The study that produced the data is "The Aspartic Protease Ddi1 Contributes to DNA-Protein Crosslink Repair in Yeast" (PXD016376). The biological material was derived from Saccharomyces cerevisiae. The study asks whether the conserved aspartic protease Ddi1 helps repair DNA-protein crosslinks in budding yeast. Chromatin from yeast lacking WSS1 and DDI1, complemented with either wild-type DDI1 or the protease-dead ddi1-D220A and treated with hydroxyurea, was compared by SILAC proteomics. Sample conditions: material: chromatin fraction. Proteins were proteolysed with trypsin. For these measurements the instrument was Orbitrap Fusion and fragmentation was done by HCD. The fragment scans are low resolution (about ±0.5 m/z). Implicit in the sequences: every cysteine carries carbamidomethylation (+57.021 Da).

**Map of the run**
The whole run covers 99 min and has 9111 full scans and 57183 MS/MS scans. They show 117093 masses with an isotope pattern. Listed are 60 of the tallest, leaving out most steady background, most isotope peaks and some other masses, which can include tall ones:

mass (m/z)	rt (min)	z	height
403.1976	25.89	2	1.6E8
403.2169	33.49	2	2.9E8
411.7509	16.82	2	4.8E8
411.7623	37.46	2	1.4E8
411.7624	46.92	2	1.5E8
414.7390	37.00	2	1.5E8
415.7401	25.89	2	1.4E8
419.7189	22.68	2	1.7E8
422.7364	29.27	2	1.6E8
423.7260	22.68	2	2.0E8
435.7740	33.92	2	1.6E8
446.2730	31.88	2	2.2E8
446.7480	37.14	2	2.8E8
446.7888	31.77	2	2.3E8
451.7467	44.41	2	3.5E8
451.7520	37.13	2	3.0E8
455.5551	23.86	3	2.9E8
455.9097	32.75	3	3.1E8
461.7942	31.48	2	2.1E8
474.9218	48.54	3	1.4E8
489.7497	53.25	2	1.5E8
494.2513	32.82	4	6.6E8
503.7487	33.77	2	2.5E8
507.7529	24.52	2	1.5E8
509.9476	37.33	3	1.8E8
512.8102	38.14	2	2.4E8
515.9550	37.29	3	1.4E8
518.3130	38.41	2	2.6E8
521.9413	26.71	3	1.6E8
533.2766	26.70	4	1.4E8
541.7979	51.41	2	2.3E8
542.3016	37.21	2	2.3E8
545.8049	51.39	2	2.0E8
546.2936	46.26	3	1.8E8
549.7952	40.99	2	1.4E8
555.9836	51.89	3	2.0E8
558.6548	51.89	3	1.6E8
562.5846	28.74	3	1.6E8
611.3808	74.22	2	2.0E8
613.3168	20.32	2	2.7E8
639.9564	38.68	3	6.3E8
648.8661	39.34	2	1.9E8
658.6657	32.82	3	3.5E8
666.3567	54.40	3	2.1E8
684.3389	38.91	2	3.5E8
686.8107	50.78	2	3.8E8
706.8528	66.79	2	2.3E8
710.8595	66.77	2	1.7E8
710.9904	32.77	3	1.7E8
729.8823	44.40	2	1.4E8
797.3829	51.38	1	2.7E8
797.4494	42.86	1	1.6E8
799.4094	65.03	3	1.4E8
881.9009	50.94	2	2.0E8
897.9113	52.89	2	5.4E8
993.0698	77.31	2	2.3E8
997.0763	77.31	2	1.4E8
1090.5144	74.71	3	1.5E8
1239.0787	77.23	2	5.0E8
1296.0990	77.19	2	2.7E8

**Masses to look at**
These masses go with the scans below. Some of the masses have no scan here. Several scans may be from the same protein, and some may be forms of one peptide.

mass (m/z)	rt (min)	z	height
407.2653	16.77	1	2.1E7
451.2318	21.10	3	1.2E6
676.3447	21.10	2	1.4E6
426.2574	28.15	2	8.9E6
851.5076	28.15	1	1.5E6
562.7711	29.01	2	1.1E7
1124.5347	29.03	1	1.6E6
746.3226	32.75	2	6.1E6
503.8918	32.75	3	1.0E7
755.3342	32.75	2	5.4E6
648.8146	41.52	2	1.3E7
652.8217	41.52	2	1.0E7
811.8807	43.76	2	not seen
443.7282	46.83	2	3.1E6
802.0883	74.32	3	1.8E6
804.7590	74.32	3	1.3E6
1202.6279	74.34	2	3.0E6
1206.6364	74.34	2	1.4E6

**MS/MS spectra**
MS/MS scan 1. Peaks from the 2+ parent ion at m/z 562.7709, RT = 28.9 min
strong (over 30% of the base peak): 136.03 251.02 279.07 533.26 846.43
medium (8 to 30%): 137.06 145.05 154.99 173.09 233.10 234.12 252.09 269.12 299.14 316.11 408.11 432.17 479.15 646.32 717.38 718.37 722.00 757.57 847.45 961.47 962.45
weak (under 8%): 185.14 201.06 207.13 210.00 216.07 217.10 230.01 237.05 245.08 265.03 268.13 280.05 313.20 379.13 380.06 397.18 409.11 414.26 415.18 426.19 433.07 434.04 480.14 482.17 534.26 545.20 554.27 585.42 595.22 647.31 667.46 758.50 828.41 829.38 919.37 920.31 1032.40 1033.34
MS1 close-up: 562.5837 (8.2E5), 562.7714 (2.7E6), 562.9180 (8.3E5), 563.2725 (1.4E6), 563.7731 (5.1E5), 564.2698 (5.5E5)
Rank 1: YDEAITYNK(+8) [99%]
Protein: Transposon Ty1-DR6 Gag-Pol polyprotein (TY1B-DR6, P0C2I3) (or a close relative)
Peak assignments: 154.99 = y1 +K(+8) | 269.12 = y2 +N | 432.17 = y3 +Y | 533.26 = y4 +T | 646.32 = y5 +I | 717.38 = y6 +A | 846.43 = y7 +E | 961.47 = y8 +D | 279.07 = b2 +YD | 408.11 = b3 +E | 479.15 = b4 +A | 414.26 = y3-H2O | 251.02 = a2 | 380.06 = a3 | 409.11 = b3 isotope | 480.14 = b4 isotope | 534.26 = y4 isotope | 647.31 = y5 isotope | 718.37 = y6 isotope | 847.45 = y7 isotope | 962.45 = y8 isotope

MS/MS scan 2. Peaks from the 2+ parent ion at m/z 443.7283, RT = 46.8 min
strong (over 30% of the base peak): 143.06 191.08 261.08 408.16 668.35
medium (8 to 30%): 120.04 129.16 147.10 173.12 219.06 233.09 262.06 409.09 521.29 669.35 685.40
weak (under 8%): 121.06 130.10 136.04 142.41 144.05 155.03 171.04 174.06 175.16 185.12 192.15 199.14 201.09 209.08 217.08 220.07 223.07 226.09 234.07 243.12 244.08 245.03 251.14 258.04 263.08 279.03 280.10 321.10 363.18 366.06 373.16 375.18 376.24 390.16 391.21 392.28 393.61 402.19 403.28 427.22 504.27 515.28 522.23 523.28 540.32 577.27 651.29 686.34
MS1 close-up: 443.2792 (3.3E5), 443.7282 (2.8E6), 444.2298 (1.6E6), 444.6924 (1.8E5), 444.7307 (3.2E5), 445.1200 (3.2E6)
Rank 1: SMFIFNK [99%]
Protein: Transposon Ty1-DR6 Gag-Pol polyprotein (TY1B-DR6, P0C2I3) (or a close relative)
Peak assignments: 147.10 = y1 +K | 261.08 = y2 +N | 408.16 = y3 +F | 521.29 = y4 +I | 668.35 = y5 +F | 219.06 = b2 +SM | 366.06 = b3 +F | 129.16 = y1-H2O | 243.12 = y2-H2O | 244.08 = y2-NH3 | 391.21 = y3-NH3 | 651.29 = y5-NH3 | 201.09 = b2-H2O | 191.08 = a2 | 120.04 = imm(F) | 392.28 = y3-NH3 isotope | 409.09 = y3 isotope | 522.23 = y4 isotope | 669.35 = y5 isotope

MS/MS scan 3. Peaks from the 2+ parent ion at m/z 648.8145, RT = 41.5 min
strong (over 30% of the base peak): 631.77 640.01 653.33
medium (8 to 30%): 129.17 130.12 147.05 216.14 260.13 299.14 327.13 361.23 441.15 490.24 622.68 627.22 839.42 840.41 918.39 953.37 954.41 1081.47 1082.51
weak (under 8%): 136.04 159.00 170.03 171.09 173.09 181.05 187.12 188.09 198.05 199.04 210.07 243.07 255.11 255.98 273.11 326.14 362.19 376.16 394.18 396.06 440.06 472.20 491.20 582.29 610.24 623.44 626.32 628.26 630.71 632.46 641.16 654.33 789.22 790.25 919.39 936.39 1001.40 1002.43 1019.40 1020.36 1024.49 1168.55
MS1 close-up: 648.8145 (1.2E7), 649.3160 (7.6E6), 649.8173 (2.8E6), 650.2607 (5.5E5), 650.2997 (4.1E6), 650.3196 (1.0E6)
Rank 1: QSGANWYETIK [99%]
Protein: Transposon Ty1-DR6 Gag-Pol polyprotein (TY1B-DR6, P0C2I3) (or a close relative)
Peak assignments: 147.05 = y1 +K | 260.13 = y2 +I | 361.23 = y3 +T | 490.24 = y4 +E | 653.33 = y5 +Y | 839.42 = y6 +W | 953.37 = y7 +N | 1024.49 = y8 +A | 1081.47 = y9 +G | 1168.55 = y10 +S | 216.14 = b2 +QS | 273.11 = b3 +G | 130.12 = y1-NH3 | 243.07 = y2-NH3 | 472.20 = y4-H2O | 198.05 = b2-H2O | 255.11 = b3-H2O | 326.14 = b4-H2O | 327.13 = b4-NH3 | 440.06 = b5-H2O | 441.15 = b5-NH3 | 626.32 = b6-H2O | 627.22 = b6-NH3 | 789.22 = b7-H2O | 918.39 = b8-H2O | 1019.40 = b9-H2O | 188.09 = a2 | 640.01 = parent-H2O++ | 136.04 = imm(Y) | 159.00 = imm(W) | 362.19 = y3 isotope | 491.20 = y4 isotope | 628.26 = b6-NH3 isotope | 654.33 = y5 isotope | 840.41 = y6 isotope | 954.41 = y7 isotope | 1082.51 = y9 isotope

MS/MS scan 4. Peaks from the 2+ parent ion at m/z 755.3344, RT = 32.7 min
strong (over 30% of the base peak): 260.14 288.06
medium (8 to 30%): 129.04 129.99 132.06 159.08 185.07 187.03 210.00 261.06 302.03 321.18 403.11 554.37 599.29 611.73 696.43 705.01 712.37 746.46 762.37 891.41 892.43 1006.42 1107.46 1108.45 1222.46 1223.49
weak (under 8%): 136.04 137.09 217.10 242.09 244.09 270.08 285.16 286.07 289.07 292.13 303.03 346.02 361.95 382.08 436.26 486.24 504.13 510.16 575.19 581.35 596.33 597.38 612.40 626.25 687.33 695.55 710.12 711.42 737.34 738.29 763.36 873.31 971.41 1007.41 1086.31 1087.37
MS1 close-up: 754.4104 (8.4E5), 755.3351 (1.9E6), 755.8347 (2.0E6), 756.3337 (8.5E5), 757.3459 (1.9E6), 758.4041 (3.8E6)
Rank 1: TWDTDEYYDR(+10)K(+8) [99%]
Protein: Transposon Ty1-DR6 Gag-Pol polyprotein (TY1B-DR6, P0C2I3) (or a close relative)
Peak assignments: 321.18 = y2 +R(+10)K(+8) | 436.26 = y3 +D | 599.29 = y4 +Y | 762.37 = y5 +Y | 891.41 = y6 +E | 1006.42 = y7 +D | 1107.46 = y8 +T | 554.37 = y8++ | 1222.46 = y9 +D | 611.73 = y9++ | 705.01 = y10++ +W | 288.06 = b2 +TW | 403.11 = b3 +D | 504.13 = b4 +T | 137.09 = y1-H2O | 581.35 = y4-H2O | 873.31 = y6-H2O | 270.08 = b2-H2O | 486.24 = b4-H2O | 260.14 = a2 | 746.46 = parent-H2O++ | 136.04 = imm(Y) | 159.08 = imm(W) | 763.36 = y5 isotope | 892.43 = y6 isotope | 1007.41 = y7 isotope | 1108.45 = y8 isotope

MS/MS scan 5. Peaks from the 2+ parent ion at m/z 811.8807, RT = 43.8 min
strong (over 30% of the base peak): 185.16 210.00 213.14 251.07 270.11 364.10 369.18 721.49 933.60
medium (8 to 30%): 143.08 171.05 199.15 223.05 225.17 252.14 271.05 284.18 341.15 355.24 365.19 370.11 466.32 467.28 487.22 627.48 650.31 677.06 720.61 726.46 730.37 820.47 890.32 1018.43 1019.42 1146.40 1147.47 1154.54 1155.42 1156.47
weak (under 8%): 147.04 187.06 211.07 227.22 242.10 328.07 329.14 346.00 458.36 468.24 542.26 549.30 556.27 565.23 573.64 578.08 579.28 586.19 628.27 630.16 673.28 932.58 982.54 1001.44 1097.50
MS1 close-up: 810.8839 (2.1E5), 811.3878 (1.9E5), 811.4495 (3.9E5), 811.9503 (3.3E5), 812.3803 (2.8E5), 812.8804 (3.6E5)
Rank 1: SYLIQQCGMEEVR(+10) [99%]
Protein: Transposon Ty1-DR6 Gag-Pol polyprotein (TY1B-DR6, P0C2I3) (or a close relative)
Peak assignments: 185.16 = y1 +R(+10) | 284.18 = y2 +V | 542.26 = y4 +EE | 673.28 = y5 +M | 730.37 = y6 +G | 890.32 = y7 +C | 1018.43 = y8 +Q | 1146.40 = y9 +Q | 573.64 = y9++ | 251.07 = b2 +SY | 364.10 = b3 +L | 1001.44 = y8-NH3 | 223.05 = a2 | 365.19 = b3 isotope | 1019.42 = y8 isotope | 1147.47 = y9 isotope

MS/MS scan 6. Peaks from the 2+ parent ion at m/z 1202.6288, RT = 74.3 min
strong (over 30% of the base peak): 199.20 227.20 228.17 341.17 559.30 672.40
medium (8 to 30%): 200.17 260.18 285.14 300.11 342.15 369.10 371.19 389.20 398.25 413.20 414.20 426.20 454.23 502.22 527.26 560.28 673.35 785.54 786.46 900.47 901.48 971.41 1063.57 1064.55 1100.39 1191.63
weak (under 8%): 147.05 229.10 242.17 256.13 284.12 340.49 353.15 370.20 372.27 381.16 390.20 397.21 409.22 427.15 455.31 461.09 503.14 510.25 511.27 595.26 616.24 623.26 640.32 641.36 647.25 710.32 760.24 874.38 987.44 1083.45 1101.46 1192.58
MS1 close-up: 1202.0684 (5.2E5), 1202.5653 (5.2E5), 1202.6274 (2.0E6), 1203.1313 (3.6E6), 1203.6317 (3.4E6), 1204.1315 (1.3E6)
Rank 1: IINLGESDEEIQYDILGLEIK [99%]
Protein: Transposon Ty1-DR6 Gag-Pol polyprotein (TY1B-DR6, P0C2I3) (or a close relative)
Peak assignments: 147.05 = y1 +K | 260.18 = y2 +I | 389.20 = y3 +E | 502.22 = y4 +L | 559.30 = y5 +G | 672.40 = y6 +L | 785.54 = y7 +I | 900.47 = y8 +D | 1063.57 = y9 +Y | 1191.63 = y10 +Q | 227.20 = b2 +II | 341.17 = b3 +N | 454.23 = b4 +L | 511.27 = b5 +G | 640.32 = b6 +E | 971.41 = b9 +SDE | 1100.39 = b10 +E | 242.17 = y2-H2O | 371.19 = y3-H2O | 623.26 = b6-NH3 | 710.32 = b7-NH3 | 1083.45 = b10-NH3 | 199.20 = a2 | 426.20 = a4 | 390.20 = y3 isotope | 455.31 = b4 isotope | 503.14 = y4 isotope | 560.28 = y5 isotope | 673.35 = y6 isotope | 786.46 = y7 isotope | 901.48 = y8 isotope | 1064.55 = y9 isotope | 1101.46 = b10 isotope | 1192.58 = y10 isotope

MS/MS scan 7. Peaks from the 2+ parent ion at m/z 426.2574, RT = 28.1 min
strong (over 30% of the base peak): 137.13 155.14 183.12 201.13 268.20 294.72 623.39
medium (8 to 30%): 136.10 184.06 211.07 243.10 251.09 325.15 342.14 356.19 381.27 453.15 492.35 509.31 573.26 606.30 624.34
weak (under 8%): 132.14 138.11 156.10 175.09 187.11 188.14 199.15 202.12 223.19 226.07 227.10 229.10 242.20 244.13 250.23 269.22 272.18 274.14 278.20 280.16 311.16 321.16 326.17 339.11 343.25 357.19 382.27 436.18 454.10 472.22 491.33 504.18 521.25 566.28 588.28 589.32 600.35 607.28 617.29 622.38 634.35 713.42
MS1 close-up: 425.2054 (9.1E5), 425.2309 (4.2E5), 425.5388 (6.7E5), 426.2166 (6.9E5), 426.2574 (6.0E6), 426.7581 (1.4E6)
Rank 1: EVNQLLK(+8) [99%]
Protein: Transposon Ty1-DR6 Gag-Pol polyprotein (TY1B-DR6, P0C2I3) (or a close relative)
Peak assignments: 155.14 = y1 +K(+8) | 268.20 = y2 +L | 381.27 = y3 +L | 509.31 = y4 +Q | 623.39 = y5 +N | 229.10 = b2 +EV | 137.13 = y1-H2O | 250.23 = y2-H2O | 251.09 = y2-NH3 | 492.35 = y4-NH3 | 606.30 = y5-NH3 | 211.07 = b2-H2O | 325.15 = b3-H2O | 453.15 = b4-H2O | 566.28 = b5-H2O | 201.13 = a2 | 382.27 = y3 isotope | 607.28 = y5-NH3 isotope | 624.34 = y5 isotope

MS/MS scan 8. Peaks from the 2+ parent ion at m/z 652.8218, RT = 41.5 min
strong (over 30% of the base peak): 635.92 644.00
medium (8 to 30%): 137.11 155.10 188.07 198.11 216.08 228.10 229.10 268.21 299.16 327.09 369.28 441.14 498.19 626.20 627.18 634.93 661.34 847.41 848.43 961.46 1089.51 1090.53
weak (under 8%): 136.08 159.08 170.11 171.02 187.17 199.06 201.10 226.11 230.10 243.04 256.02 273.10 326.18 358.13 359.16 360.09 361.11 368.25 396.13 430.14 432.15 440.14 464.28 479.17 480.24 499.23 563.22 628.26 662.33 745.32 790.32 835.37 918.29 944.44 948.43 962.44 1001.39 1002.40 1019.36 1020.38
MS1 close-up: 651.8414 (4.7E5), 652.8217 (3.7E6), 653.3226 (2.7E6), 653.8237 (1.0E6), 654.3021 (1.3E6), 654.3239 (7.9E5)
Against scan 3, the neutral mass is about 8.01 Da heavier. The peaks in common include scan 3's b2 and b3. Moved by the same mass: that scan's y1 to 155.10, y2 to 268.21, y3 to 369.28, y4 to 498.19, y5 to 661.34.
Rank 1: QSGANWYETIK(+8) [99%]
Protein: Transposon Ty1-DR6 Gag-Pol polyprotein (TY1B-DR6, P0C2I3) (or a close relative)
Peak assignments: 155.10 = y1 +K(+8) | 268.21 = y2 +I | 369.28 = y3 +T | 498.19 = y4 +E | 661.34 = y5 +Y | 847.41 = y6 +W | 961.46 = y7 +N | 1089.51 = y9 +GA | 216.08 = b2 +QS | 273.10 = b3 +G | 137.11 = y1-H2O | 480.24 = y4-H2O | 944.44 = y7-NH3 | 198.11 = b2-H2O | 256.02 = b3-NH3 | 326.18 = b4-H2O | 327.09 = b4-NH3 | 440.14 = b5-H2O | 441.14 = b5-NH3 | 626.20 = b6-H2O | 627.18 = b6-NH3 | 790.32 = b7-NH3 | 918.29 = b8-H2O | 1019.36 = b9-H2O | 188.07 = a2 | 430.14 = a5 | 644.00 = parent-H2O++ | 136.08 = imm(Y) | 159.08 = imm(W) | 499.23 = y4 isotope | 628.26 = b6-NH3 isotope | 662.33 = y5 isotope | 848.43 = y6 isotope | 962.44 = y7 isotope | 1090.53 = y9 isotope

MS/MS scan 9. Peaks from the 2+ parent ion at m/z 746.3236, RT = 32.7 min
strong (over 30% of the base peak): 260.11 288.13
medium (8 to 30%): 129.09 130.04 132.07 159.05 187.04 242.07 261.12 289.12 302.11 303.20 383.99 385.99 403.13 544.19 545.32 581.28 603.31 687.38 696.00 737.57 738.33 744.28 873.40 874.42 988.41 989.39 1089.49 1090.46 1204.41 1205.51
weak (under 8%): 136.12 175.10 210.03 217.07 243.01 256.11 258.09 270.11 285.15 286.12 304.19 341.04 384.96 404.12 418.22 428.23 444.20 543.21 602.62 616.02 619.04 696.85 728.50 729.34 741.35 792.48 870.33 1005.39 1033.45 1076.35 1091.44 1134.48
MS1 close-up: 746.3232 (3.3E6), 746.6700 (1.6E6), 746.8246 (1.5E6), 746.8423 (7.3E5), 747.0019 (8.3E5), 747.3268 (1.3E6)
Compared with scan 4, this peptide measures about 18.02 Da lighter. Shared peaks include that scan's b2 and b3. Moved by the same mass: scan 4's y2 to 303.20, y3 to 418.22, y4 to 581.28, y5 to 744.28, y6 to 873.40.
Rank 1: TWDTDEYYDRK [99%]
Protein: Transposon Ty1-DR6 Gag-Pol polyprotein (TY1B-DR6, P0C2I3) (or a close relative)
Peak assignments: 303.20 = y2 +RK | 418.22 = y3 +D | 581.28 = y4 +Y | 744.28 = y5 +Y | 873.40 = y6 +E | 988.41 = y7 +D | 1089.49 = y8 +T | 545.32 = y8++ | 1204.41 = y9 +D | 696.00 = y10++ +W | 288.13 = b2 +TW | 403.13 = b3 +D | 129.09 = y1-H2O | 285.15 = y2-H2O | 286.12 = y2-NH3 | 428.23 = y6-H2O++ | 270.11 = b2-H2O | 260.11 = a2 | 737.57 = parent-H2O++ | 136.12 = imm(Y) | 159.05 = imm(W) | 404.12 = b3 isotope

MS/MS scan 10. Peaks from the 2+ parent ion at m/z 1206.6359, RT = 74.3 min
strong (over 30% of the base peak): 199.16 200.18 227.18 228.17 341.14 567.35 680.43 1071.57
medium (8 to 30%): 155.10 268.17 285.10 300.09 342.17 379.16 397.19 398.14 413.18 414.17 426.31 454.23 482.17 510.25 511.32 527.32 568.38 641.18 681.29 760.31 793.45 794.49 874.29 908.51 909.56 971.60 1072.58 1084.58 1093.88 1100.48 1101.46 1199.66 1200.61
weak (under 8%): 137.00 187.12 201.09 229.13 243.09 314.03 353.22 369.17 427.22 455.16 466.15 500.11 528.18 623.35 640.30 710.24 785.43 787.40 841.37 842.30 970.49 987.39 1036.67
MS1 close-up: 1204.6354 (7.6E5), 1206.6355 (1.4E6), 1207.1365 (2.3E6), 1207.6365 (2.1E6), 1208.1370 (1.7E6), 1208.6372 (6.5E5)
Against scan 6, the neutral mass is about 8.01 Da heavier. Recurring here: that scan's b2, b3, b4, b5, b6 and b10. Shifted by that mass: that scan's y1 to 155.10, y2 to 268.17, y3 to 397.19, y4 to 510.25, y5 to 567.35.
Rank 1: IINLGESDEEIQYDILGLEIK(+8) [99%]
Protein: Transposon Ty1-DR6 Gag-Pol polyprotein (TY1B-DR6, P0C2I3) (or a close relative)
Peak assignments: 155.10 = y1 +K(+8) | 268.17 = y2 +I | 397.19 = y3 +E | 510.25 = y4 +L | 567.35 = y5 +G | 680.43 = y6 +L | 793.45 = y7 +I | 908.51 = y8 +D | 1071.57 = y9 +Y | 1199.66 = y10 +Q | 1036.67 = y18++ | 227.18 = b2 +II | 341.14 = b3 +N | 454.23 = b4 +L | 511.32 = b5 +G | 640.30 = b6 +E | 842.30 = b8 +SD | 1100.48 = b10 +EE | 137.00 = y1-H2O | 379.16 = y3-H2O | 1084.58 = y19-H2O++ | 623.35 = b6-NH3 | 710.24 = b7-NH3 | 199.16 = a2 | 426.31 = a4 | 568.38 = y5 isotope | 681.29 = y6 isotope | 794.49 = y7 isotope | 909.56 = y8 isotope | 1072.58 = y9 isotope | 1200.61 = y10 isotope

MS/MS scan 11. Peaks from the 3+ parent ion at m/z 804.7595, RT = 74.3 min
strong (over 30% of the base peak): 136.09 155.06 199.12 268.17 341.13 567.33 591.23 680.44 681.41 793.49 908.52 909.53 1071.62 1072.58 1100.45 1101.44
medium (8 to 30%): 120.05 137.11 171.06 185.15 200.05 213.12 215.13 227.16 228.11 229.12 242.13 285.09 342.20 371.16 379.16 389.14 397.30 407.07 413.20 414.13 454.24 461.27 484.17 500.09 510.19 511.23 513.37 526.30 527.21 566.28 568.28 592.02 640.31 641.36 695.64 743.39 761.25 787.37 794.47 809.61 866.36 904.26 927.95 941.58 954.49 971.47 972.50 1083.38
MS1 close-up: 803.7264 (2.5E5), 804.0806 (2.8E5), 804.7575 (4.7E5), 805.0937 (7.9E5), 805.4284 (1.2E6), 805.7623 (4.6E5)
The same neutral mass as scan 10, at another charge and at about the same time. Recurring here: that scan's y2, y3, y4, y5, y6, y7, y8 and y9.
Rank 1: IINLGESDEEIQYDILGLEIK(+8) [99%]
Protein: Transposon Ty1-DR6 Gag-Pol polyprotein (TY1B-DR6, P0C2I3) (or a close relative)
Peak assignments: 155.06 = y1 +K(+8) | 268.17 = y2 +I | 397.30 = y3 +E | 510.19 = y4 +L | 567.33 = y5 +G | 680.44 = y6 +L | 793.49 = y7 +I | 908.52 = y8 +D | 1071.62 = y9 +Y | 227.16 = b2 +II | 341.13 = b3 +N | 454.24 = b4 +L | 640.31 = b6 +GE | 971.47 = b9 +SDE | 1100.45 = b10 +E | 379.16 = y3-H2O | 199.12 = a2 | 136.09 = imm(Y) | 568.28 = y5 isotope | 681.41 = y6 isotope | 794.47 = y7 isotope | 909.53 = y8 isotope | 972.50 = b9 isotope | 1072.58 = y9 isotope

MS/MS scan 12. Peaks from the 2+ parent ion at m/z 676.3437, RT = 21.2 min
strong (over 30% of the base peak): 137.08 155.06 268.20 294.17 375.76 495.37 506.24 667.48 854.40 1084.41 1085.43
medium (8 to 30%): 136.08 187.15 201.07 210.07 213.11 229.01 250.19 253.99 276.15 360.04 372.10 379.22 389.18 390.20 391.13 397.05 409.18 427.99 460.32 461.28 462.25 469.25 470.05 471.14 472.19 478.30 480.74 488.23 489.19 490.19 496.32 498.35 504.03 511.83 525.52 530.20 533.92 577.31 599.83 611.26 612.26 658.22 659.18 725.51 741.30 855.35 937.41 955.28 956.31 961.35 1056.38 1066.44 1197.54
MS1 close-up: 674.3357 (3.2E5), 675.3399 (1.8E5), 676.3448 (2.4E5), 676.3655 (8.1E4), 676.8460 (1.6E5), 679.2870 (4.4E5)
Rank 1: R(+10)SLEDNETEIK(+8) [99%]
Protein: Transposon Ty1-DR6 Gag-Pol polyprotein (TY1B-DR6, P0C2I3) (or a close relative)
Peak assignments: 155.06 = y1 +K(+8) | 268.20 = y2 +I | 498.35 = y4 +TE | 741.30 = y6 +NE | 253.99 = b2 +R(+10)S | 611.26 = b5 +LED | 854.40 = b7 +NE | 955.28 = b8 +T | 1084.41 = b9 +E | 1197.54 = b10 +I | 137.08 = y1-H2O | 250.19 = y2-H2O | 379.22 = y3-H2O | 937.41 = b8-H2O | 1066.44 = b9-H2O | 478.30 = b4-H2O or b8++ | 667.48 = parent-H2O++ | 855.35 = b7 isotope | 1085.43 = b9 isotope

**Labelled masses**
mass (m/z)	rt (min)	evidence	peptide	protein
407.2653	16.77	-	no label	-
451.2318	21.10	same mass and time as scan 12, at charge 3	R(+10)SLEDNETEIK(+8)	TY1B-DR6 (or a close relative)
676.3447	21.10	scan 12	R(+10)SLEDNETEIK(+8)	TY1B-DR6 (or a close relative)
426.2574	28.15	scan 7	EVNQLLK(+8)	TY1B-DR6 (or a close relative)
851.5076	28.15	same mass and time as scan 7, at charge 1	EVNQLLK(+8)	TY1B-DR6 (or a close relative)
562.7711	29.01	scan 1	YDEAITYNK(+8)	TY1B-DR6 (or a close relative)
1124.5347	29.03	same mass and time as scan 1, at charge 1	YDEAITYNK(+8)	TY1B-DR6 (or a close relative)
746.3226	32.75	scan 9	TWDTDEYYDRK	TY1B-DR6 (or a close relative)
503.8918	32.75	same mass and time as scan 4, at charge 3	TWDTDEYYDR(+10)K(+8)	TY1B-DR6 (or a close relative)
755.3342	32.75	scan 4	TWDTDEYYDR(+10)K(+8)	TY1B-DR6 (or a close relative)
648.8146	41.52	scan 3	QSGANWYETIK	TY1B-DR6 (or a close relative)
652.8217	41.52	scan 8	QSGANWYETIK(+8)	TY1B-DR6 (or a close relative)
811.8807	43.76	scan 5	SYLIQQCGMEEVR(+10)	TY1B-DR6 (or a close relative)
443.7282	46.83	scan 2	SMFIFNK	TY1B-DR6 (or a close relative)
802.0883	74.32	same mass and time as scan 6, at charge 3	IINLGESDEEIQYDILGLEIK	TY1B-DR6 (or a close relative)
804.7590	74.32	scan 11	IINLGESDEEIQYDILGLEIK(+8)	TY1B-DR6 (or a close relative)
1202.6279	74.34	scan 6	IINLGESDEEIQYDILGLEIK	TY1B-DR6 (or a close relative)
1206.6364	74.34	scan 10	IINLGESDEEIQYDILGLEIK(+8)	TY1B-DR6 (or a close relative)

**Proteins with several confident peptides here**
- Scans 1, 2, 3, 4, 5, 6, 7, 8, 9, 10, 11 and 12: 8 peptides of Transposon Ty1-DR6 Gag-Pol polyprotein (TY1B-DR6, P0C2I3). These scans cover residues 1180-1190, 1234-1242, 1257-1263, 1266-1276, 1286-1292, 1386-1409 and 1454-1474 of its 1755 residues. Each could also come from a close relative.